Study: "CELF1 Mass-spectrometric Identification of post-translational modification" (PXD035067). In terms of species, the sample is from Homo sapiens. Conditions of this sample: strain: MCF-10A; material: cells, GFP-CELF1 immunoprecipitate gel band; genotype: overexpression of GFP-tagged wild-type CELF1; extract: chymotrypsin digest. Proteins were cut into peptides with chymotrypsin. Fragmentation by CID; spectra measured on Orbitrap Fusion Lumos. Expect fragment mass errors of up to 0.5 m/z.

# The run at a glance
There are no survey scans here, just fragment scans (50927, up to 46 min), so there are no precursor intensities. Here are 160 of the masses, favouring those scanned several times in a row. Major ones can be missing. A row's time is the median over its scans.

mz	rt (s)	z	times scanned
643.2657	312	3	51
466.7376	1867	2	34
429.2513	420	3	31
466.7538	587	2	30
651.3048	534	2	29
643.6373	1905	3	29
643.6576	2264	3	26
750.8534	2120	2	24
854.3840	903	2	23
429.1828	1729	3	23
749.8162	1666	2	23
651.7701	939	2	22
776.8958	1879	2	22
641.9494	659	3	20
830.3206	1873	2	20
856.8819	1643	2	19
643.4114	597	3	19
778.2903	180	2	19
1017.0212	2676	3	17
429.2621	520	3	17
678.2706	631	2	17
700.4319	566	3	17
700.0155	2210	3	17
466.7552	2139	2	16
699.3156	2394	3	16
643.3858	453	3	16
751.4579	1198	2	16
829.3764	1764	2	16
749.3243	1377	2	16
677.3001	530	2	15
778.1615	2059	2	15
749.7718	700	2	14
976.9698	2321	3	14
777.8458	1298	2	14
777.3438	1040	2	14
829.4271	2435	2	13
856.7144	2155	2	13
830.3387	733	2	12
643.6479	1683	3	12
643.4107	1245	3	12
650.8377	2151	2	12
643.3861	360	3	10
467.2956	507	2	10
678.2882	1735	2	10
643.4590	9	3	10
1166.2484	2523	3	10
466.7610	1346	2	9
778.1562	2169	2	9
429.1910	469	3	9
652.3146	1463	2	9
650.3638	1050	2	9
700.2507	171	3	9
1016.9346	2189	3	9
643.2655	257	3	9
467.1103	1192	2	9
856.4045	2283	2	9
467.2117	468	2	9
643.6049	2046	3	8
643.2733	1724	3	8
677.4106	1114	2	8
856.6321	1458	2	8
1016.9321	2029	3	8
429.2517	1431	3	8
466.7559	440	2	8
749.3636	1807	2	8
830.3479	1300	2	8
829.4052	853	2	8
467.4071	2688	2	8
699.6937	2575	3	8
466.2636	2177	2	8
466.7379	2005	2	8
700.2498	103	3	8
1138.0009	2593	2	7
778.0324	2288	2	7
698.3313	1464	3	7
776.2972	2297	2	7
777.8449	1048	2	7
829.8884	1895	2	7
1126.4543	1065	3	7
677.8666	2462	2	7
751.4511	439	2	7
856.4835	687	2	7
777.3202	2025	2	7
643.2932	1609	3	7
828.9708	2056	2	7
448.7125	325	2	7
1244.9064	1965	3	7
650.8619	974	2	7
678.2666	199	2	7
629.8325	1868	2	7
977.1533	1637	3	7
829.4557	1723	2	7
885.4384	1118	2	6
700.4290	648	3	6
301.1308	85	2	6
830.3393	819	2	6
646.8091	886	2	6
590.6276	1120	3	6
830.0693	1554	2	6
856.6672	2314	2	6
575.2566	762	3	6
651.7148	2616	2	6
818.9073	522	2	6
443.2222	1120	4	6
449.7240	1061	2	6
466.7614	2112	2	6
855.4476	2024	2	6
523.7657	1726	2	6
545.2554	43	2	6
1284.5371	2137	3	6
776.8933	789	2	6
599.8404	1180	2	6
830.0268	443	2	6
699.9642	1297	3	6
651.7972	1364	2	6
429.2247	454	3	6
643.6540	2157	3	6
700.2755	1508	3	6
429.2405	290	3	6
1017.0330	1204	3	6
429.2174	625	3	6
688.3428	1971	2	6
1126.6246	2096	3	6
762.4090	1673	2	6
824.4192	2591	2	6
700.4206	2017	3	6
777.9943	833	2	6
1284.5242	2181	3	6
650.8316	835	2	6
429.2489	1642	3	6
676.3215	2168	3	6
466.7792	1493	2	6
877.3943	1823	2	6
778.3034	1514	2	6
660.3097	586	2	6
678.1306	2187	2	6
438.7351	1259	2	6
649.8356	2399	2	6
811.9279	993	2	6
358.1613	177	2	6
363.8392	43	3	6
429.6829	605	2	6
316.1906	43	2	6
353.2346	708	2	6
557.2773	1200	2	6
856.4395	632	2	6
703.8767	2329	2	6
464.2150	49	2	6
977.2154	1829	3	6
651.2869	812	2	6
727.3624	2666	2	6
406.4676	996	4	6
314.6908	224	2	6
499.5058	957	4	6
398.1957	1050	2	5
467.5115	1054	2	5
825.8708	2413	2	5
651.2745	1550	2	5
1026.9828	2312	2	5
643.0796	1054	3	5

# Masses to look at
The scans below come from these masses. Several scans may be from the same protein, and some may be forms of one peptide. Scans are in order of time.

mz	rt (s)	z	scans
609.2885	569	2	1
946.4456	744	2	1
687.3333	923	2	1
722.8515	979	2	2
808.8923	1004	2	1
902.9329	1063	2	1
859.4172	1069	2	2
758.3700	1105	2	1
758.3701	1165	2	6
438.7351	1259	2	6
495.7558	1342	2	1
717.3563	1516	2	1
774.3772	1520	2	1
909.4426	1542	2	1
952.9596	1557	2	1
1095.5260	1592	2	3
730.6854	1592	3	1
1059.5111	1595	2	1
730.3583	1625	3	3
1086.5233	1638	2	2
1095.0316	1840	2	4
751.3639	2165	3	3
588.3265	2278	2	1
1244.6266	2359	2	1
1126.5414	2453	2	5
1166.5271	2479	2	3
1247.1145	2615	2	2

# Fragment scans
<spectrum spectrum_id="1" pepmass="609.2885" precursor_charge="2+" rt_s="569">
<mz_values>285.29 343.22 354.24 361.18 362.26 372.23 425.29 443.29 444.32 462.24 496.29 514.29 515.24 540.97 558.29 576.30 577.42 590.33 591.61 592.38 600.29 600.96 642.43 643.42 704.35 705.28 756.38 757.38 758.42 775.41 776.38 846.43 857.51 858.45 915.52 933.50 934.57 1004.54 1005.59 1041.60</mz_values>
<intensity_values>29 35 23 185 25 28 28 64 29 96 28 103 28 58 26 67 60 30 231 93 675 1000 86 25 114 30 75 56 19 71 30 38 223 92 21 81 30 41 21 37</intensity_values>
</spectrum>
Ranked matches:
1) AAAASAAQNTPSGT, probability 99%
Protein: CUGBP Elav-like family member 1 (CELF1, Q92879)
Identified fragments:
  361.18 y4
  462.24 y5
  576.30 y6
  704.35 y7
  775.41 y8
  846.43 y9
  933.50 y10
  1004.54 y11
  285.29 b4
  372.23 b5
  443.29 b6
  514.29 b7
  642.43 b8
  756.38 b9
  857.51 b10
  1041.60 b12
  343.22 y4-H2O
  558.29 y6-H2O
  915.52 y10-H2O
  354.24 b5-H2O
  425.29 b6-H2O
  496.29 b7-H2O
  600.29 precursor-H2O++
  362.26 y4 M+1
  515.24 b7 M+1
  643.42 b8 M+1
  705.28 y7 M+1
  776.38 y8 M+1
  858.45 b10 M+1
  934.57 y10 M+1
  1005.59 y11 M+1

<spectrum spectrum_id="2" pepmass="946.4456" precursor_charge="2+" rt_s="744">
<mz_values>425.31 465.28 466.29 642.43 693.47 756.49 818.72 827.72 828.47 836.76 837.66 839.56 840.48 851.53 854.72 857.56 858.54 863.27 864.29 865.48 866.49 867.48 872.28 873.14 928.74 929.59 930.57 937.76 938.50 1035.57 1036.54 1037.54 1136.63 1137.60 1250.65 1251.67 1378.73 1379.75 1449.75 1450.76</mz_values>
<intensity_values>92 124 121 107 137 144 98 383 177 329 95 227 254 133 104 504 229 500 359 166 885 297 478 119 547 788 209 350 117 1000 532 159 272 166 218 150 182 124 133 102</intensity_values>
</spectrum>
Relative to scan 1, this peptide measures about 674.31 Da heavier. The peaks in common include that scan's b8, b9 and b10. Shifted by that mass: scan 1's y4 to 1035.57 (y11 here), y5 to 1136.63 (y12 here), y6 to 1250.65 (y13 here), y7 to 1378.73 (y14 here), y8 to 1449.75 (y15 here).
Ranked matches:
1) AAAASAAQNTPSGTNALTTSS, probability 90%
Protein: CUGBP Elav-like family member 1 (CELF1, Q92879)
Identified fragments:
  693.47 y7
  851.53 y9
  938.50 y10
  1035.57 y11
  1136.63 y12
  1250.65 y13
  1378.73 y14
  1449.75 y15
  642.43 b8
  756.49 b9
  857.56 b10
  425.31 b6-H2O
  839.56 b10-H2O
  840.48 b10-NH3
  937.76 precursor-H2O++
  858.54 b10 M+1
  1036.54 y11 M+1
  1137.60 y12 M+1
  1251.67 y13 M+1
  1379.75 y14 M+1
  1450.76 y15 M+1

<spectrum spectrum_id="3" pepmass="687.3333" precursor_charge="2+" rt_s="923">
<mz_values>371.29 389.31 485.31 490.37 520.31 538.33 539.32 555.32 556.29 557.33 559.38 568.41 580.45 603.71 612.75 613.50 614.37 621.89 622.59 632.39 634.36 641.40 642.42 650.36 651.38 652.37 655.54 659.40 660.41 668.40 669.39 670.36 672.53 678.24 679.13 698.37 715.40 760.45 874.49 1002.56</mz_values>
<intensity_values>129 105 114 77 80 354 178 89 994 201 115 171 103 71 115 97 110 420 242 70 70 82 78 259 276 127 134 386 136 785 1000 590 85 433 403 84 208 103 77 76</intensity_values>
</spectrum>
Ranked matches:
1) AASAAQNTPSGTNAL, probability 90%
Protein: CUGBP Elav-like family member 1 (CELF1, Q92879)
Identified fragments:
  659.40 y7
  760.45 y8
  874.49 y9
  1002.56 y10
  614.37 b7
  715.40 b8
  641.40 y7-H2O
  698.37 b8-NH3
  678.24 precursor-H2O++
  660.41 y7 M+1

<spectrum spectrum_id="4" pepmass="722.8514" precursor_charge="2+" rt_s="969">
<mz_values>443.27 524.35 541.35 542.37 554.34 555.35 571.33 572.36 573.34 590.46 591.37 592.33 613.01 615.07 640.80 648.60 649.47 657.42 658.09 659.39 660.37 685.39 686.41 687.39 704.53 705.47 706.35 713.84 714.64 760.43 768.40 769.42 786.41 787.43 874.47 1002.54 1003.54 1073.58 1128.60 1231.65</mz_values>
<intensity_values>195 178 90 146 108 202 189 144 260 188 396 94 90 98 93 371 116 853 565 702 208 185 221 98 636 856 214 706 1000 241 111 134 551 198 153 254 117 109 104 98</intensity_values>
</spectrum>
Compared with scan 3, this peptide measures about 71.04 Da heavier. Recurring here: scan 3's y7, y8, y9 and y10. Moved by the same mass: scan 3's b7 to 685.39 (b8 here), b8 to 786.41 (b9 here).
Ranked matches:
1) AAASAAQNTPSGTNAL, probability 90%
Protein: CUGBP Elav-like family member 1 (CELF1, Q92879)
Identified fragments:
  659.39 y7
  760.43 y8
  874.47 y9
  1002.54 y10
  1073.58 y11
  1231.65 y13
  443.27 b6
  571.33 b7
  685.39 b8
  786.41 b9
  1128.60 b13
  554.34 b7-NH3
  768.40 b9-H2O
  769.42 b9-NH3
  713.84 precursor-H2O++
  660.37 y7 M+1
  787.43 b9 M+1
  1003.54 y10 M+1

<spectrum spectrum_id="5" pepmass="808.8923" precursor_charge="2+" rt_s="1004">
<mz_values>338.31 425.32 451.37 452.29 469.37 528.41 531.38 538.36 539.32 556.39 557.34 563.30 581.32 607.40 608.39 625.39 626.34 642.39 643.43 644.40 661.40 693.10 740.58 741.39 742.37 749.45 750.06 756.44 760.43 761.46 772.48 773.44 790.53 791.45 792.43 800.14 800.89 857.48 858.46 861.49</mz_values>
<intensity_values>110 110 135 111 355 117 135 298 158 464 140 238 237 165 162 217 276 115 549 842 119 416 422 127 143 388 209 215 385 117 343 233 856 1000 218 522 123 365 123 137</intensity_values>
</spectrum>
Against scan 2, the neutral mass is about 275.11 Da lighter. The peaks in common include that scan's b8, b9 and b10. Shifted by that mass: scan 2's y11 to 760.43 (y8 here), y12 to 861.49 (y9 here).
Ranked matches:
1) AAAASAAQNTPSGTNALT, probability 60%
Protein: CUGBP Elav-like family member 1 (CELF1, Q92879), if the peptide is right
Identified fragments:
  760.43 y8
  861.49 y9
  642.39 b8
  756.44 b9
  857.48 b10
  742.37 y8-H2O
  425.32 b6-H2O
  625.39 b8-NH3
  800.14 precursor-H2O++
  761.46 y8 M+1
  858.46 b10 M+1

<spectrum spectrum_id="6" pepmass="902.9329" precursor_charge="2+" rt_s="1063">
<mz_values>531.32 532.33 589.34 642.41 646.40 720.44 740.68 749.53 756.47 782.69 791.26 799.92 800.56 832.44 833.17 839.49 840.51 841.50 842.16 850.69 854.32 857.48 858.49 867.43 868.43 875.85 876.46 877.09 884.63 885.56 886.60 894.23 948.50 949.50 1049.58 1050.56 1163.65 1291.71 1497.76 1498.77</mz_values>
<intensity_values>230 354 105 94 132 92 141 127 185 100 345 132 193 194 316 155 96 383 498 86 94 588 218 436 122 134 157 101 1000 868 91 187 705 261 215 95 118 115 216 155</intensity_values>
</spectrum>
Compared with scan 2, the neutral mass is about 87.03 Da lighter. Shared peaks include scan 2's b8, b9 and b10. Shifted by that mass: scan 2's y11 to 948.50 (y10 here), y12 to 1049.58 (y11 here), y13 to 1163.65 (y12 here), y14 to 1291.71 (y13 here).
Ranked matches:
1) AAAASAAQNTPSGTNALTTS, probability 90%
Protein: CUGBP Elav-like family member 1 (CELF1, Q92879)
Identified fragments:
  948.50 y10
  1049.58 y11
  1163.65 y12
  1291.71 y13
  642.41 b8
  756.47 b9
  857.48 b10
  1497.76 b17
  589.34 y6-NH3
  839.49 b10-H2O
  894.23 precursor-H2O++
  840.51 b10-H2O M+1
  858.49 b10 M+1
  949.50 y10 M+1
  1050.56 y11 M+1
  1498.77 b17 M+1

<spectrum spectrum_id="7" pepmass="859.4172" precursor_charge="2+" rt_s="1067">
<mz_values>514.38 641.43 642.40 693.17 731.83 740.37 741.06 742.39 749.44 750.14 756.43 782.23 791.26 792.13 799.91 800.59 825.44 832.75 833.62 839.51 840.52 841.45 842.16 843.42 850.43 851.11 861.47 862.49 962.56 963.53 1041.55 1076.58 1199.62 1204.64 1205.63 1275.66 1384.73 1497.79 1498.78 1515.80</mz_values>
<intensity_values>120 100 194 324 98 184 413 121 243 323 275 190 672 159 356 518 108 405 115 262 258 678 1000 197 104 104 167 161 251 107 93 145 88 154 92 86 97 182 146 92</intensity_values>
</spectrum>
Relative to scan 6, the neutral mass is about 87.03 Da lighter. Shared peaks include scan 6's b8, b9 and b17. Shifted by that mass: that scan's y10 to 861.47 (y9 here), y11 to 962.56 (y10 here), y12 to 1076.58 (y11 here), y13 to 1204.64 (y12 here).
Ranked matches:
1) AAAASAAQNTPSGTNALTT, probability 99%
Protein: CUGBP Elav-like family member 1 (CELF1, Q92879)
Identified fragments:
  861.47 y9
  962.56 y10
  1076.58 y11
  1204.64 y12
  1275.66 y13
  514.38 b7
  642.40 b8
  756.43 b9
  1041.55 b12
  1199.62 b14
  1384.73 b16
  1497.79 b17
  843.42 y9-H2O
  839.51 b10-H2O
  850.43 precursor-H2O++
  963.53 y10 M+1
  1205.63 y12 M+1
  1498.78 b17 M+1

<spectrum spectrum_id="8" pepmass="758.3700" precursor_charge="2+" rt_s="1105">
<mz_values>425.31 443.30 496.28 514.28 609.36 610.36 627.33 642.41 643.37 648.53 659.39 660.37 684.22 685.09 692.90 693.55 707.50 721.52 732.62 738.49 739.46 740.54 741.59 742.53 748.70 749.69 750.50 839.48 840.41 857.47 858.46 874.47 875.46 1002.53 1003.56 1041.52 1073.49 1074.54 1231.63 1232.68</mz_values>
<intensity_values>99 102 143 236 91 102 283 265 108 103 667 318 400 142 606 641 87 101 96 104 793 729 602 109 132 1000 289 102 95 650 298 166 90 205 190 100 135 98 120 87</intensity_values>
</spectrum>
Against scan 4, the neutral mass is about 71.04 Da heavier. The peaks in common include scan 4's y7, y9, y10, y11 and y13. Moved by the same mass: scan 4's b6 to 514.28 (b7 here), b7 to 642.41 (b8 here), b9 to 857.47 (b10 here).
Ranked matches:
1) AAAASAAQNTPSGTNAL, probability 90%
Protein: CUGBP Elav-like family member 1 (CELF1, Q92879)
Identified fragments:
  659.39 y7
  874.47 y9
  1002.53 y10
  1073.49 y11
  1231.63 y13
  443.30 b6
  514.28 b7
  642.41 b8
  857.47 b10
  1041.52 b12
  425.31 b6-H2O
  496.28 b7-H2O
  738.49 b9-H2O
  839.48 b10-H2O
  749.69 precursor-H2O++
  643.37 b8 M+1
  660.37 y7 M+1
  858.46 b10 M+1
  875.46 y9 M+1
  1074.54 y11 M+1
  1232.68 y13 M+1

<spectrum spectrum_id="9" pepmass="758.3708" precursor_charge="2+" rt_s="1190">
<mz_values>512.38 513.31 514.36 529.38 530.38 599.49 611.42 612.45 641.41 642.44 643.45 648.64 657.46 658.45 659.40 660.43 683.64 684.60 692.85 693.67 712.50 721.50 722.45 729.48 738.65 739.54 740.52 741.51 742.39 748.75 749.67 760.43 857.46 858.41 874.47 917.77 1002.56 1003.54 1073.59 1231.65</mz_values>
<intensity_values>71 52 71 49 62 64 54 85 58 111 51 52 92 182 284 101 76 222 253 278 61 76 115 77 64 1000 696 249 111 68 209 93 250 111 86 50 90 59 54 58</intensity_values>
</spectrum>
The same precursor as scan 8. Shared peaks include scan 8's b7, b8, b10, y7, y9, y10, y11 and y13.
Ranked matches:
1) AAAASAAQNTPSGTNAL, probability 90%
Protein: CUGBP Elav-like family member 1 (CELF1, Q92879)
Identified fragments:
  659.40 y7
  760.43 y8
  874.47 y9
  1002.56 y10
  1073.59 y11
  1231.65 y13
  514.36 b7
  642.44 b8
  857.46 b10
  641.41 y7-H2O
  749.67 precursor-H2O++
  643.45 b8 M+1
  660.43 y7 M+1
  858.41 b10 M+1
  1003.54 y10 M+1

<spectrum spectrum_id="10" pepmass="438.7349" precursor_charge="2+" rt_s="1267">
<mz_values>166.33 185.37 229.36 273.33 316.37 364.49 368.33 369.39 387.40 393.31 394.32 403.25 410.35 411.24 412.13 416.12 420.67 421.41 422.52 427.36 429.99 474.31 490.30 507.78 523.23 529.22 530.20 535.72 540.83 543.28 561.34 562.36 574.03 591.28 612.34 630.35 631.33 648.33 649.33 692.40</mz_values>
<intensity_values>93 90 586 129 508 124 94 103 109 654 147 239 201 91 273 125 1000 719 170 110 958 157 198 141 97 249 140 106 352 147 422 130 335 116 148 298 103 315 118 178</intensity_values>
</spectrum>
Ranked matches:
1) ALTTSSSPL, probability 99%
Protein: CUGBP Elav-like family member 1 (CELF1, Q92879)
Identified fragments:
  229.36 y2
  316.37 y3
  403.25 y4
  490.30 y5
  591.28 y6
  692.40 y7
  387.40 b4
  474.31 b5
  561.34 b6
  648.33 b7
  543.28 b6-H2O
  630.35 b7-H2O
  429.99 precursor-H2O++
  562.36 b6 M+1
  631.33 b7-H2O M+1
  649.33 b7 M+1

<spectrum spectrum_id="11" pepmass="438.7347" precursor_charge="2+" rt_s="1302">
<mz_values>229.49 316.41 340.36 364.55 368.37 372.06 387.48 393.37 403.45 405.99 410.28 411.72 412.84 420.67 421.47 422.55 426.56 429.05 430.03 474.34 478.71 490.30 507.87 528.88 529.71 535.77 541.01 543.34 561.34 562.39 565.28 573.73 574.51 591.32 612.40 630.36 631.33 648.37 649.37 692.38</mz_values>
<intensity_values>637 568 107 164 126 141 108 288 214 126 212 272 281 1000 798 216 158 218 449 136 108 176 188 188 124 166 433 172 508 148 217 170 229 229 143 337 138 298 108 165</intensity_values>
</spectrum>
Same precursor as scan 10. The peaks in common include scan 10's b5, b6, b7, y3, y5, y6 and y7.
Ranked matches:
1) ALTTSSSPL, probability 99%
Protein: CUGBP Elav-like family member 1 (CELF1, Q92879)
Identified fragments:
  316.41 y3
  490.30 y5
  591.32 y6
  692.38 y7
  474.34 b5
  561.34 b6
  648.37 b7
  543.34 b6-H2O
  630.36 b7-H2O
  430.03 precursor-H2O++
  562.39 b6 M+1
  631.33 b7-H2O M+1
  649.37 b7 M+1

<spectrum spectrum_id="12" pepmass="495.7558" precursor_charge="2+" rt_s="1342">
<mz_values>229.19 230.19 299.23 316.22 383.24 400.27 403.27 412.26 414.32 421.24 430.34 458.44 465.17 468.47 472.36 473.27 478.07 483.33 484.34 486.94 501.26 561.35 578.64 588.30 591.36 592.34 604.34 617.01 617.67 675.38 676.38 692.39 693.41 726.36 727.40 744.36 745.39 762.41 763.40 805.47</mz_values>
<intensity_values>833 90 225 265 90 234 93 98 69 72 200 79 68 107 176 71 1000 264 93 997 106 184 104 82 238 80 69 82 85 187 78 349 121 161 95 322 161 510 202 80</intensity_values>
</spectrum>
Relative to scan 10, this peptide measures about 114.04 Da heavier. Recurring here: scan 10's y2, y3, y4, y6 and y7. Shifted by that mass: that scan's b4 to 501.26 (b5 here), b5 to 588.30 (b6 here), b6 to 675.38 (b7 here), b7 to 762.41 (b8 here).
Ranked matches:
1) NALTTSSSPL, probability 99%
Protein: CUGBP Elav-like family member 1 (CELF1, Q92879)
Identified fragments:
  229.19 y2
  316.22 y3
  403.27 y4
  591.36 y6
  692.39 y7
  805.47 y8
  299.23 b3
  400.27 b4
  501.26 b5
  588.30 b6
  675.38 b7
  762.41 b8
  383.24 b4-NH3
  483.33 b5-H2O
  744.36 b8-H2O
  486.94 precursor-H2O++
  484.34 b5-H2O M+1
  592.34 y6 M+1
  676.38 b7 M+1
  693.41 y7 M+1
  763.40 b8 M+1

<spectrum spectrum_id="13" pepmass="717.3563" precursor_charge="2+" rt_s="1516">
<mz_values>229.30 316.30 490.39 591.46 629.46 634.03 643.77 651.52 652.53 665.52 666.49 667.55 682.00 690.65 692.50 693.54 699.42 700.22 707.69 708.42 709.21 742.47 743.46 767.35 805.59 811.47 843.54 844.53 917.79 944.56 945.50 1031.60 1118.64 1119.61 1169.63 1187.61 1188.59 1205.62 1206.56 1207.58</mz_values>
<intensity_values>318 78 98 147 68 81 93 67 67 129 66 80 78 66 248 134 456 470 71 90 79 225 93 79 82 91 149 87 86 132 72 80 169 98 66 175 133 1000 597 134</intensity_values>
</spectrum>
Against scan 12, this peptide measures about 443.20 Da heavier. The peaks in common include scan 12's y2, y3, y6, y7 and y8. Shifted by that mass: that scan's b3 to 742.47 (b8 here), b4 to 843.54 (b9 here), b5 to 944.56 (b10 here), b6 to 1031.60 (b11 here), b7 to 1118.64 (b12 here).
Ranked matches:
1) TPSGTNALTTSSSPL, probability 99%
Protein: CUGBP Elav-like family member 1 (CELF1, Q92879)
Identified fragments:
  229.30 y2
  316.30 y3
  490.39 y5
  591.46 y6
  692.50 y7
  805.59 y8
  629.46 b7
  742.47 b8
  843.54 b9
  944.56 b10
  1031.60 b11
  1118.64 b12
  1205.62 b13
  1187.61 b13-H2O
  708.42 precursor-H2O++
  693.54 y7 M+1
  743.46 b8 M+1
  844.53 b9 M+1
  945.50 b10 M+1
  1119.61 b12 M+1
  1188.59 b13-H2O M+1
  1206.56 b13 M+1

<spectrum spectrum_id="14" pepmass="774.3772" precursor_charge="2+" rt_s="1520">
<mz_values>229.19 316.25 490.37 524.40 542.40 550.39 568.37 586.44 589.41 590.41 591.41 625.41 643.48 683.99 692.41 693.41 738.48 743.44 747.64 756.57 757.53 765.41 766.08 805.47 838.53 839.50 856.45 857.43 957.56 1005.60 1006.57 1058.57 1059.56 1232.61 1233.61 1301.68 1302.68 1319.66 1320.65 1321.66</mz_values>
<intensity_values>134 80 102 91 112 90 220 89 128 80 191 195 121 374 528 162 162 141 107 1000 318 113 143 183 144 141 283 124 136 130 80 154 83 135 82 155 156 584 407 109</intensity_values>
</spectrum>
Compared with scan 13, the neutral mass is about 114.04 Da heavier. The peaks in common include scan 13's y2, y3, y5, y6, y7 and y8. Shifted by that mass: that scan's b7 to 743.44 (b8 here), b8 to 856.45 (b9 here), b9 to 957.56 (b10 here), b10 to 1058.57 (b11 here), b12 to 1232.61 (b13 here).
Ranked matches:
1) NTPSGTNALTTSSSPL, probability 90%
Protein: CUGBP Elav-like family member 1 (CELF1, Q92879)
Identified fragments:
  229.19 y2
  316.25 y3
  490.37 y5
  591.41 y6
  692.41 y7
  805.47 y8
  743.44 b8
  856.45 b9
  957.56 b10
  1058.57 b11
  1232.61 b13
  1319.66 b14
  838.53 b9-H2O
  1301.68 b14-H2O
  1302.68 b14-NH3
  765.41 precursor-H2O++
  693.41 y7 M+1
  857.43 b9 M+1
  1059.56 b11 M+1
  1233.61 b13 M+1
  1320.65 b14 M+1

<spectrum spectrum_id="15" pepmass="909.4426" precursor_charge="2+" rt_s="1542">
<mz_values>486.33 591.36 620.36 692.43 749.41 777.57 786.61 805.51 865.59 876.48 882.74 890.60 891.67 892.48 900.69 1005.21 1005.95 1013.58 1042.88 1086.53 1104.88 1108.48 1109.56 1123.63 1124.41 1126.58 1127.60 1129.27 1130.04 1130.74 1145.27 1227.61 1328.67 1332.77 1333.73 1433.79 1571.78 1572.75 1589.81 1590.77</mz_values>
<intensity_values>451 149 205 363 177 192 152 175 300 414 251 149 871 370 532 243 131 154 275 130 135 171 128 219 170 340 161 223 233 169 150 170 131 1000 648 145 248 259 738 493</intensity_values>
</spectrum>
Relative to scan 14, the neutral mass is about 270.13 Da heavier. The peaks in common include scan 14's y6, y7 and y8. Moved by the same mass: that scan's b8 to 1013.58 (b11 here), b9 to 1126.58 (b12 here), b10 to 1227.61 (b13 here), b11 to 1328.67 (b14 here), b14 to 1589.81 (b17 here).
Ranked matches:
1) AAQNTPSGTNALTTSSSPL, probability 90%
Protein: CUGBP Elav-like family member 1 (CELF1, Q92879)
Identified fragments:
  591.36 y6
  692.43 y7
  805.51 y8
  876.48 y9
  1332.77 y14
  1433.79 y15
  486.33 b5
  1013.58 b11
  1126.58 b12
  1227.61 b13
  1328.67 b14
  1589.81 b17
  1571.78 b17-H2O
  900.69 precursor-H2O++
  1127.60 b12 M+1
  1333.73 y14 M+1
  1590.77 b17 M+1

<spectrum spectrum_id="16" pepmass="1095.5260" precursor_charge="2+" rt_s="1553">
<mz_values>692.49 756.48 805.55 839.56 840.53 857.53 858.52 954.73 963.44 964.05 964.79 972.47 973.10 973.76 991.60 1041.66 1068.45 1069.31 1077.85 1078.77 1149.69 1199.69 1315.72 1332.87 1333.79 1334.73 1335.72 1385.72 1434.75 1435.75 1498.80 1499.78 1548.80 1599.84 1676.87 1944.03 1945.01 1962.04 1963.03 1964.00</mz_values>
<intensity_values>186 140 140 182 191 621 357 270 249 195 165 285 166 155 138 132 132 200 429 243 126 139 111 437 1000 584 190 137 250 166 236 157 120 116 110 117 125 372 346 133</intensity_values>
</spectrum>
Against scan 2, the neutral mass is about 298.16 Da heavier. Recurring here: that scan's b9 and b10. Shifted by that mass: that scan's y7 to 991.60 (y10 here), y9 to 1149.69 (y12 here), y11 to 1333.79 (y14 here), y12 to 1434.75 (y15 here), y13 to 1548.80 (y16 here).
Ranked matches:
1) AAAASAAQNTPSGTN[Deamidated]ALTTSSSPL, probability 85%
Protein: CUGBP Elav-like family member 1 (CELF1, Q92879)
Identified fragments:
  692.49 y7
  805.55 y8
  991.60 y10
  1149.69 y12
  1333.79 y14
  1434.75 y15
  1548.80 y16
  1676.87 y17
  756.48 b9
  857.53 b10
  954.73 b11
  1041.66 b12
  1199.69 b14
  1385.72 b16
  1498.80 b17
  1599.84 b18
  1962.04 b22
  1315.72 y14-H2O
  839.56 b10-H2O
  840.53 b10-NH3
  1944.03 b22-H2O
  858.52 b10 M+1
  1334.73 y14 M+1
  1435.75 y15 M+1
  1499.78 b17 M+1
  1963.03 b22 M+1

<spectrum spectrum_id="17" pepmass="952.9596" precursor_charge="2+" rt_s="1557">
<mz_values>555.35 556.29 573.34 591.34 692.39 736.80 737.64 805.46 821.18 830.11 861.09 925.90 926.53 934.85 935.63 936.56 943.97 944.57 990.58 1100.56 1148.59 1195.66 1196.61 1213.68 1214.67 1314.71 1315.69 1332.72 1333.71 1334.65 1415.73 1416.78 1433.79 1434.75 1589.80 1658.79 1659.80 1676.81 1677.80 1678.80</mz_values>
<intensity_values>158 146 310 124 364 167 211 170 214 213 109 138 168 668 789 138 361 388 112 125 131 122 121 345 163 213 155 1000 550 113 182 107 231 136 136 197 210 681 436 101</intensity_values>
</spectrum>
Relative to scan 15, the neutral mass is about 87.03 Da heavier. The peaks in common include that scan's y6, y7, y8, y14 and y15. Shifted by that mass: that scan's b5 to 573.34 (b6 here), b11 to 1100.56 (b12 here), b12 to 1213.68 (b13 here), b13 to 1314.71 (b14 here), b14 to 1415.73 (b15 here).
Ranked matches:
1) SAAQNTPSGTNALTTSSSPL, probability 99%
Protein: CUGBP Elav-like family member 1 (CELF1, Q92879)
Identified fragments:
  591.34 y6
  692.39 y7
  805.46 y8
  990.58 y10
  1148.59 y12
  1332.72 y14
  1433.79 y15
  573.34 b6
  1100.56 b12
  1213.68 b13
  1314.71 b14
  1415.73 b15
  1589.80 b17
  1676.81 b18
  555.35 b6-H2O
  1195.66 b13-H2O
  1658.79 b18-H2O or y17-NH3
  943.97 precursor-H2O++
  1214.67 b13 M+1
  1333.71 y14 M+1
  1434.75 y15 M+1
  1677.80 b18 M+1

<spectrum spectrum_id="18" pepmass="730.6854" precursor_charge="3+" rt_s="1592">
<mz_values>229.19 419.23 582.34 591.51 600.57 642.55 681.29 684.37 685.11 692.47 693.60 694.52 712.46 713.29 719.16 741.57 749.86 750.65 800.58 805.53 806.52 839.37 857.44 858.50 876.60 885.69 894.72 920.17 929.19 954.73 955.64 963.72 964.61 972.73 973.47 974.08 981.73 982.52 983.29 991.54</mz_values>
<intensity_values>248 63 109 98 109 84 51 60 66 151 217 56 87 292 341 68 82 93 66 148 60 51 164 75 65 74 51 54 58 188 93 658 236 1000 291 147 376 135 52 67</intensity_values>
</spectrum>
The same neutral mass as scan 16, in a different charge state. Shared peaks include that scan's b10, b11, y7, y8 and y10.
Ranked matches:
1) AAAASAAQNTPSGTN[Deamidated]ALTTSSSPL, probability 65%
2) AAAASAAQN[Deamidated]TPSGTNALTTSSSPL, probability 15%
Localization is not certain.
Protein: CUGBP Elav-like family member 1 (CELF1, Q92879), if the peptide is right
Identified fragments, taking the likeliest candidate:
  229.19 y2
  591.51 y6
  692.47 y7
  805.53 y8
  876.60 y9
  991.54 y10
  642.55 b8
  857.44 b10
  954.73 b11
  600.57 b14++
  693.60 b16++
  749.86 b17++
  800.58 b18++
  894.72 b20++
  981.73 b22++
  684.37 b16-H2O++
  885.69 b20-H2O++
  929.19 b21-H2O++
  972.73 b22-H2O++
  806.52 y8 M+1
  955.64 b11 M+1

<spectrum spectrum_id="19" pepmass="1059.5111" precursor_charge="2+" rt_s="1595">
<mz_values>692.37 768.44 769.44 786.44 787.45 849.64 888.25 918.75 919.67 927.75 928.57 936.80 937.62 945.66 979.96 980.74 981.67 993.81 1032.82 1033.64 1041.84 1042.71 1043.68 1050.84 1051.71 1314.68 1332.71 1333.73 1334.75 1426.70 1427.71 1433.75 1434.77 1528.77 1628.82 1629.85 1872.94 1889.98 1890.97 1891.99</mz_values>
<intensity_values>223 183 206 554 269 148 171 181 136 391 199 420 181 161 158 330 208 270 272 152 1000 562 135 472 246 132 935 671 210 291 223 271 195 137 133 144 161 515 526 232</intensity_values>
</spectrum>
Compared with scan 17, this peptide measures about 213.10 Da heavier. The peaks in common include scan 17's y7, y14 and y15. Shifted by that mass: scan 17's b6 to 786.44 (b9 here), b13 to 1426.70 (b16 here), b15 to 1628.82 (b18 here), b18 to 1889.98 (b21 here).
Ranked matches:
1) AAASAAQNTPSGTNALTTSSSPL, probability 60%
Protein: CUGBP Elav-like family member 1 (CELF1, Q92879), if the peptide is right
Identified fragments:
  692.37 y7
  1332.71 y14
  1433.75 y15
  786.44 b9
  1426.70 b16
  1628.82 b18
  1889.98 b21
  1314.68 y14-H2O
  768.44 b9-H2O
  769.44 b9-NH3
  1872.94 b21-NH3
  1050.84 precursor-H2O++
  1333.73 y14 M+1
  1427.71 b16 M+1
  1434.77 y15 M+1
  1629.85 b18 M+1
  1890.97 b21 M+1

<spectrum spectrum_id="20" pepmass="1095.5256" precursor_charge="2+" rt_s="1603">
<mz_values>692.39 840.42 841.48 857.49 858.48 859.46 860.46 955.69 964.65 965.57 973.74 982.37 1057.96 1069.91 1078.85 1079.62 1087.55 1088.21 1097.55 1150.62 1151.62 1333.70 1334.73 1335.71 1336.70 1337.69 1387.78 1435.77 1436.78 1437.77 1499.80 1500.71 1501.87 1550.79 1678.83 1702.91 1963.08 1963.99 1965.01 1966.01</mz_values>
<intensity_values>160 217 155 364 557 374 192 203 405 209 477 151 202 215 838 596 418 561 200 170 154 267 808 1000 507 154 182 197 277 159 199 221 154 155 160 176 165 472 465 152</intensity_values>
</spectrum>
Ranked matches: no confident match

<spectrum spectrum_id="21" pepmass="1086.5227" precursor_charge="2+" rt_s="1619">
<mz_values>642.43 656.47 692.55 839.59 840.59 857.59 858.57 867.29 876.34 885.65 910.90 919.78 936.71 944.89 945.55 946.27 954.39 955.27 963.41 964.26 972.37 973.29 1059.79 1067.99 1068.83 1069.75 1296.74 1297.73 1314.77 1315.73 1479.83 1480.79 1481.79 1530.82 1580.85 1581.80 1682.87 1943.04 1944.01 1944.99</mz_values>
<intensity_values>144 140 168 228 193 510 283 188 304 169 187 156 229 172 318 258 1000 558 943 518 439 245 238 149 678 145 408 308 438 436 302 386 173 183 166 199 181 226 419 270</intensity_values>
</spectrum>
Ranked matches:
1) AAAASAAQNTPSGTN[Ammonia-loss]ALTTSSSPL, probability 40%
Protein: CUGBP Elav-like family member 1 (CELF1, Q92879), if the peptide is right
Identified fragments:
  692.55 y7
  876.34 y9
  1315.73 y14
  1530.82 y16
  642.43 b8
  857.59 b10
  954.39 b11
  1296.74 b15
  1480.79 b17
  1581.80 b18
  1682.87 b19
  1944.01 b22
  839.59 b10-H2O
  936.71 b11-H2O
  858.57 b10 M+1
  955.27 b11 M+1
  1297.73 b15 M+1
  1481.79 b17 M+1
  1944.99 b22 M+1

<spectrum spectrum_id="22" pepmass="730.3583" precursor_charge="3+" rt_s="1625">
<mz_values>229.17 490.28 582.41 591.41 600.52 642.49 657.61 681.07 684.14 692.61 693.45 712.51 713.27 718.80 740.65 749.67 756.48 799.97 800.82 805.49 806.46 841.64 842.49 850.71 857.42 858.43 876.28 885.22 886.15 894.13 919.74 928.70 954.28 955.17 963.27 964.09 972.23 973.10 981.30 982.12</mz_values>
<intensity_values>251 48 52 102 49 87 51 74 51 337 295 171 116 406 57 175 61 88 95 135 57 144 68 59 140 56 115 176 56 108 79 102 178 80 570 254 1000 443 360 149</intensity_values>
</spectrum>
Against scan 16, the neutral mass is about 0.98 Da lighter. Shared peaks include scan 16's b9, b10, b11 and y8.
Ranked matches:
1) AAAASAAQNTPSGTNALTTSSSPL, probability 90%
Protein: CUGBP Elav-like family member 1 (CELF1, Q92879)
Identified fragments:
  229.17 y2
  490.28 y5
  591.41 y6
  805.49 y8
  876.28 y9
  642.49 b8
  756.48 b9
  857.42 b10
  954.28 b11
  600.52 b14++
  657.61 b15++
  749.67 b17++
  799.97 b18++
  850.71 b19++
  894.13 b20++
  981.30 b22++
  684.14 b16-H2O++
  740.65 b17-H2O++
  841.64 b19-H2O++
  885.22 b20-H2O++
  928.70 b21-H2O++
  972.23 b22-H2O++
  692.61 y7 or b16++
  806.46 y8 M+1
  955.17 b11 M+1

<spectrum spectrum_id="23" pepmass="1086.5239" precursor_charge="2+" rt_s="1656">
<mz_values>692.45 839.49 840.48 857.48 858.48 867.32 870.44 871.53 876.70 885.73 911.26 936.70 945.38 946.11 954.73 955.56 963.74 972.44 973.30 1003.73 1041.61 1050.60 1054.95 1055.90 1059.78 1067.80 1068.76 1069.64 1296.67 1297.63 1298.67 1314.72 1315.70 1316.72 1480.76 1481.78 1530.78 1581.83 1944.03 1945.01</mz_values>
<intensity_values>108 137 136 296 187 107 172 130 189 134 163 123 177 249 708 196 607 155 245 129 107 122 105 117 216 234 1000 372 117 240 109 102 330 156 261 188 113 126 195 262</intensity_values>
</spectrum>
Ranked matches:
1) AAAASAAQNTPSGTN[Ammonia-loss]ALTTSSSPL, probability 40%
Protein: CUGBP Elav-like family member 1 (CELF1, Q92879), if the peptide is right
Identified fragments:
  692.45 y7
  876.70 y9
  973.30 y10
  1315.70 y14
  1530.78 y16
  857.48 b10
  954.73 b11
  1041.61 b12
  1296.67 b15
  1480.76 b17
  1581.83 b18
  1944.03 b22
  1297.63 y14-H2O
  839.49 b10-H2O
  936.70 b11-H2O
  858.48 b10 M+1
  955.56 b11 M+1
  1298.67 y14-H2O M+1
  1316.72 y14 M+1
  1481.78 b17 M+1
  1945.01 b22 M+1

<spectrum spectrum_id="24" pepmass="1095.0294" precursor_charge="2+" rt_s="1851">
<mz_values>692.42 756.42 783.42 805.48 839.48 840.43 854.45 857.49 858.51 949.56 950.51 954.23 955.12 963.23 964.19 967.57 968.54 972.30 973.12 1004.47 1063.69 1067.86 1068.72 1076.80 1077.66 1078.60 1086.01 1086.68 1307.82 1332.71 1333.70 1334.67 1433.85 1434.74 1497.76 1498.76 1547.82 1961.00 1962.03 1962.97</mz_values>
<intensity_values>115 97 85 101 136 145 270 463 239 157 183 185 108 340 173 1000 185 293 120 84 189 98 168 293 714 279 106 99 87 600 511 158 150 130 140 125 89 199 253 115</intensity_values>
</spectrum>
The same neutral mass as scan 22, at another charge, but 4 min later. Shared peaks include scan 22's b9, b10 and y8.
Ranked matches:
1) AAAASAAQNTPSGTNALTTSSSPL, probability 90%
Protein: CUGBP Elav-like family member 1 (CELF1, Q92879)
Identified fragments:
  692.42 y7
  805.48 y8
  1332.71 y14
  1433.85 y15
  1547.82 y16
  756.42 b9
  857.49 b10
  1497.76 b17
  1961.00 b22
  839.48 b10-H2O
  840.43 b10-NH3
  1086.01 precursor-H2O++
  1333.70 y14 M+1
  1434.74 y15 M+1
  1498.76 b17 M+1
  1962.03 b22 M+1

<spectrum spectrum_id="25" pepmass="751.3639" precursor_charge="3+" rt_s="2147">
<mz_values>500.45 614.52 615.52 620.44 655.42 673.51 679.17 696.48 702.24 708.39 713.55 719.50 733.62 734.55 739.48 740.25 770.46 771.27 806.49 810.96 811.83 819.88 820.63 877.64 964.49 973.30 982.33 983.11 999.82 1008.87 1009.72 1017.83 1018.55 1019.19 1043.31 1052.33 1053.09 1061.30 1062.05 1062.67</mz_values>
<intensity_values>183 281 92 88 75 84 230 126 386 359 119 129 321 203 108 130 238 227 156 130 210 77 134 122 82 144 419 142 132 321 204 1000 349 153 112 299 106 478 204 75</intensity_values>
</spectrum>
Ranked matches:
1) SVLTSSGSSPSSSSSNSVNPIASL, probability 60%
Protein: CUGBP Elav-like family member 1 (CELF1, Q92879), if the peptide is right
Identified fragments:
  500.45 y5
  614.52 y6
  713.55 y7
  719.50 b8
  806.49 b9
  770.46 b17++
  819.88 b18++
  982.33 b21++
  1017.83 b22++
  1061.30 b23++
  696.48 y7-NH3
  973.30 b21-H2O++
  1008.87 b22-H2O++
  1052.33 b23-H2O++
  615.52 y6 M+1

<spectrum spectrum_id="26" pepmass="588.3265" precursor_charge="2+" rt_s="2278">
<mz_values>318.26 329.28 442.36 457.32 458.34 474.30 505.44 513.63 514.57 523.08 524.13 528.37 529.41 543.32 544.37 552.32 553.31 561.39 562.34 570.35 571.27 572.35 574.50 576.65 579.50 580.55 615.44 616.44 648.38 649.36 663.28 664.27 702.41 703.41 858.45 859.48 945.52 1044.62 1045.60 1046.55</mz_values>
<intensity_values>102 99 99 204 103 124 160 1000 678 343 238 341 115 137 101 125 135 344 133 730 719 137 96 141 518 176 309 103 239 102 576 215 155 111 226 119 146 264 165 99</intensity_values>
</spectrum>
Relative to scan 10, this peptide measures about 299.18 Da heavier. Recurring here: scan 10's b5, b6 and b7. Moved by the same mass: scan 10's y2 to 528.37 (y5 here), y3 to 615.44 (y6 here), y4 to 702.41 (y7 here).
Ranked matches:
1) ALTTSSSPLSVL, probability 99%
Protein: CUGBP Elav-like family member 1 (CELF1, Q92879)
Identified fragments:
  318.26 y3
  528.37 y5
  615.44 y6
  702.41 y7
  474.30 b5
  561.39 b6
  648.38 b7
  858.45 b9
  945.52 b10
  1044.62 b11
  543.32 b6-H2O
  579.50 precursor-H2O++
  529.41 y5 M+1
  562.34 b6 M+1
  616.44 y6 M+1
  649.36 b7 M+1
  859.48 b9 M+1
  1045.60 b11 M+1

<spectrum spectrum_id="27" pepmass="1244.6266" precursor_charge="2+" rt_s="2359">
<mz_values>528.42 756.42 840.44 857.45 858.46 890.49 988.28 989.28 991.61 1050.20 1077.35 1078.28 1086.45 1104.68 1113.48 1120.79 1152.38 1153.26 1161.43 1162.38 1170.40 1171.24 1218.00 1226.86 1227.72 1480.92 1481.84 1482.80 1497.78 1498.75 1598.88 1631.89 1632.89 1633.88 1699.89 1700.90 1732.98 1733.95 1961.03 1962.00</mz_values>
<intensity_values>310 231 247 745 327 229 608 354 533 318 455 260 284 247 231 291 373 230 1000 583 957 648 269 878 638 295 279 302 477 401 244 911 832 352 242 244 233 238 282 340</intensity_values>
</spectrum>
Relative to scan 22, the neutral mass is about 299.19 Da heavier. Recurring here: that scan's b9 and b10. Shifted by that mass: that scan's y2 to 528.42 (y5 here), y6 to 890.49 (y9 here), y8 to 1104.68 (y11 here).
Ranked matches:
1) AAAASAAQNTPSGTNALTTSSSPLSVL, probability 90%
Protein: CUGBP Elav-like family member 1 (CELF1, Q92879)
Identified fragments:
  528.42 y5
  890.49 y9
  991.61 y10
  1104.68 y11
  1631.89 y17
  1732.98 y18
  756.42 b9
  857.45 b10
  1497.78 b17
  1598.88 b18
  1699.89 b19
  1961.03 b22
  840.44 b10-NH3
  858.46 b10 M+1
  1498.75 b17 M+1
  1632.89 y17 M+1
  1700.90 b19 M+1
  1733.95 y18 M+1
  1962.00 b22 M+1

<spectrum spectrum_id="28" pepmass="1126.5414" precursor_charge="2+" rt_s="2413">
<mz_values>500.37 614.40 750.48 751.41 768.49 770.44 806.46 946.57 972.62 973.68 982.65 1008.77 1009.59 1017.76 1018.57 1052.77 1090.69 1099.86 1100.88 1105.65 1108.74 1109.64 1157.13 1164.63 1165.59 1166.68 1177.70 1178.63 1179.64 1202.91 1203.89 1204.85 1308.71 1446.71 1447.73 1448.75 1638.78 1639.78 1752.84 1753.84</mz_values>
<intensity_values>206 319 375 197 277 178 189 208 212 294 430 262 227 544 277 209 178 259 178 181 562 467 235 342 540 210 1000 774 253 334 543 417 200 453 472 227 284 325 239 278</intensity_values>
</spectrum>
Ranked matches:
1) SVLTSSGSSPSSSSSNSVNPIASL, probability 60%
Protein: CUGBP Elav-like family member 1 (CELF1, Q92879), if the peptide is right
Identified fragments:
  500.37 y5
  614.40 y6
  1446.71 y15
  806.46 b9
  1164.63 b13
  1638.78 b18
  1752.84 b19
  972.62 b11-H2O
  1447.73 y15 M+1
  1639.78 b18 M+1
  1753.84 b19 M+1

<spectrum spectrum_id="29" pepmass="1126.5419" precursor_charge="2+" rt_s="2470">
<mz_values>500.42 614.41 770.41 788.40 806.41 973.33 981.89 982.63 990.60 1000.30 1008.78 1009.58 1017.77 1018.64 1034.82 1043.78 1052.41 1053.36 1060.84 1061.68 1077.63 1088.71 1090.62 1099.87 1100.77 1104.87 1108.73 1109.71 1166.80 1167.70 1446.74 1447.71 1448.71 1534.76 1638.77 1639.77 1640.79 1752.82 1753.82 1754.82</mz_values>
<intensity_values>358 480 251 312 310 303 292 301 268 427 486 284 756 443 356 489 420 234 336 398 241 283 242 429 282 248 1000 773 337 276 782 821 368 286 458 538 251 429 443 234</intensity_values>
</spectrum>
Ranked matches:
1) SVLTSSGSSPSSSSSNSVNPIASL, probability 90%
Protein: CUGBP Elav-like family member 1 (CELF1, Q92879)
Identified fragments:
  500.42 y5
  614.41 y6
  1088.71 y11
  1446.74 y15
  806.41 b9
  990.60 b11
  1077.63 b12
  1638.77 b18
  1752.82 b19
  788.40 b9-H2O
  1447.71 y15 M+1
  1639.77 b18 M+1
  1753.82 b19 M+1

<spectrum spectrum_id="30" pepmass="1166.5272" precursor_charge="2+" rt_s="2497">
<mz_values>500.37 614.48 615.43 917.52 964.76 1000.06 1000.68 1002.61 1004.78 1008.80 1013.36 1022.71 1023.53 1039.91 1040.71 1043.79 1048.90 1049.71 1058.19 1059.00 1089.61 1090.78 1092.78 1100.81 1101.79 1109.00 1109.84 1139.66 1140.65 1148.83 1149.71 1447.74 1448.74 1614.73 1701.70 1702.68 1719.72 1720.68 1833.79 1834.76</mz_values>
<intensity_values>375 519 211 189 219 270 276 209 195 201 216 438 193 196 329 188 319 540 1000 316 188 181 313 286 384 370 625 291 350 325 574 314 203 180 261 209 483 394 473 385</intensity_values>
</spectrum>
Ranked matches:
1) SVLTSSGSS[Phospho]PSSSSSNSVNPIASL, probability 15%
2) SVLTSSGSSPSSS[Phospho]SSNSVNPIASL, probability 5%
3) SVLTSSGSSPSS[Phospho]SSSNSVNPIASL, probability 5%
4) SVLTSSGSSPS[Phospho]SSSSNSVNPIASL, probability 5%
Localization is not certain.
Protein: CUGBP Elav-like family member 1 (CELF1, Q92879), if the peptide is right
Identified fragments, taking the likeliest candidate:
  500.37 y5
  614.48 y6
  1833.79 y20-H3PO4
  1701.70 b18-NH3
  615.43 y6 M+1
  1702.68 b18-NH3 M+1
  1834.76 y20-H3PO4 M+1

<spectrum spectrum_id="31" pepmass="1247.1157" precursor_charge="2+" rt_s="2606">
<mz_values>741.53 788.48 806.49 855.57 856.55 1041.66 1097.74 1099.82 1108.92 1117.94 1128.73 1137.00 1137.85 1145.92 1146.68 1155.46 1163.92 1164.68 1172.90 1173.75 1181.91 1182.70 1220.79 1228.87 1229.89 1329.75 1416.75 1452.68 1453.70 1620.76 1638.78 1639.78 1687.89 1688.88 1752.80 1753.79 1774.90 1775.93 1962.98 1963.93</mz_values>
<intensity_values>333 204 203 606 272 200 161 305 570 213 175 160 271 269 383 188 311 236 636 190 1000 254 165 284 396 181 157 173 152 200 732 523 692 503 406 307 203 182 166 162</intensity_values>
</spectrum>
Relative to scan 29, this peptide measures about 241.15 Da heavier. Recurring here: that scan's b9, b18 and b19. Moved by the same mass: that scan's y5 to 741.53 (y8 here), y6 to 855.57 (y9 here), y11 to 1329.75 (y14 here), y15 to 1687.89 (y18 here).
Ranked matches:
1) SVLTSSGSSPSSSSSNSVNPIASLGAL, probability 90%
Protein: CUGBP Elav-like family member 1 (CELF1, Q92879)
Identified fragments:
  741.53 y8
  855.57 y9
  1041.66 y11
  1329.75 y14
  1416.75 y15
  1687.89 y18
  1774.90 y19
  806.49 b9
  1452.68 b16
  1638.78 b18
  1752.80 b19
  1962.98 b21
  788.48 b9-H2O
  1620.76 b18-H2O
  856.55 y9 M+1
  1453.70 b16 M+1
  1639.78 b18 M+1
  1688.88 y18 M+1
  1753.79 b19 M+1
  1775.93 y19 M+1
  1963.93 b21 M+1

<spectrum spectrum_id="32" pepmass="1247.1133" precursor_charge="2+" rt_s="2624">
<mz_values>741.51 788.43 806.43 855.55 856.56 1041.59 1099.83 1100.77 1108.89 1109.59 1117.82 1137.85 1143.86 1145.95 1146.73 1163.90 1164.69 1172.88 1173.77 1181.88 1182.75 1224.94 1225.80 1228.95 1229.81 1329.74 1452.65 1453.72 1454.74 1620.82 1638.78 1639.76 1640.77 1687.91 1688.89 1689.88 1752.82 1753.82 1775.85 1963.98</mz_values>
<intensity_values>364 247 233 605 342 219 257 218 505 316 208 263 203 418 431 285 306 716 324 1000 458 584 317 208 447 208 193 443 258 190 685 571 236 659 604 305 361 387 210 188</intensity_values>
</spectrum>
Same precursor as scan 31 and at about the same time. Shared peaks include scan 31's b16, b18, b19, y8, y9, y11, y14 and y18.
Ranked matches:
1) SVLTSSGSSPSSSSSNSVNPIASLGAL, probability 60%
Protein: CUGBP Elav-like family member 1 (CELF1, Q92879), if the peptide is right
Identified fragments:
  741.51 y8
  855.55 y9
  1041.59 y11
  1329.74 y14
  1687.91 y18
  806.43 b9
  1164.69 b13
  1452.65 b16
  1638.78 b18
  1752.82 b19
  788.43 b9-H2O
  1620.82 b18-H2O
  856.56 y9 M+1
  1639.76 b18 M+1
  1688.89 y18 M+1
  1753.82 b19 M+1

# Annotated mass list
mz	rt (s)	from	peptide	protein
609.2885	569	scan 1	AAAASAAQNTPSGT	CELF1
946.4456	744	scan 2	AAAASAAQNTPSGTNALTTSS	CELF1
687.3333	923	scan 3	AASAAQNTPSGTNAL	CELF1
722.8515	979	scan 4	AAASAAQNTPSGTNAL	CELF1
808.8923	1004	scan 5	AAAASAAQNTPSGTNALT (uncertain)	CELF1, if the peptide is right
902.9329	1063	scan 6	AAAASAAQNTPSGTNALTTS	CELF1
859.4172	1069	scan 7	AAAASAAQNTPSGTNALTT	CELF1
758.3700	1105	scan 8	AAAASAAQNTPSGTNAL	CELF1
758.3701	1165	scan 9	AAAASAAQNTPSGTNAL	CELF1
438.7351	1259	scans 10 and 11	ALTTSSSPL	CELF1
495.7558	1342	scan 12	NALTTSSSPL	CELF1
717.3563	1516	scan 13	TPSGTNALTTSSSPL	CELF1
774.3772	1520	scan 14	NTPSGTNALTTSSSPL	CELF1
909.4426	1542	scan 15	AAQNTPSGTNALTTSSSPL	CELF1
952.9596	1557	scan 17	SAAQNTPSGTNALTTSSSPL	CELF1
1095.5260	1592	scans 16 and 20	AAAASAAQNTPSGTN[Deamidated]ALTTSSSPL	CELF1
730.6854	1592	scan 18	AAAASAAQNTPSGTN[Deamidated]ALTTSSSPL (uncertain)	CELF1, if the peptide is right
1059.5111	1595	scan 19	AAASAAQNTPSGTNALTTSSSPL (uncertain)	CELF1, if the peptide is right
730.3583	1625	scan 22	AAAASAAQNTPSGTNALTTSSSPL	CELF1
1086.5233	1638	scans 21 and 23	AAAASAAQNTPSGTN[Ammonia-loss]ALTTSSSPL (only a guess)	CELF1, if the peptide is right
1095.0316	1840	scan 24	AAAASAAQNTPSGTNALTTSSSPL	CELF1
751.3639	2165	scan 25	SVLTSSGSSPSSSSSNSVNPIASL (uncertain)	CELF1, if the peptide is right
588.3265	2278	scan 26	ALTTSSSPLSVL	CELF1
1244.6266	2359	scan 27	AAAASAAQNTPSGTNALTTSSSPLSVL	CELF1
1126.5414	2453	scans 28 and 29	SVLTSSGSSPSSSSSNSVNPIASL	CELF1
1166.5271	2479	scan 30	SVLTSSGSS[Phospho]PSSSSSNSVNPIASL (only a guess)	CELF1, if the peptide is right
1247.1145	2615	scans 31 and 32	SVLTSSGSSPSSSSSNSVNPIASLGAL	CELF1

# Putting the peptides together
- Scans 1, 2, 3, 4, 6, 7, 8, 9, 10, 11, 12, 13, 14, 15, 16, 17, 22, 24, 26, 27, 29 and 31: 18 peptides of CUGBP Elav-like family member 1 (CELF1, Q92879). These scans cover residues 268-318 of its 486 residues. Scans 5, 18, 19, 21, 23, 25, 28, 30 and 32 may belong here too.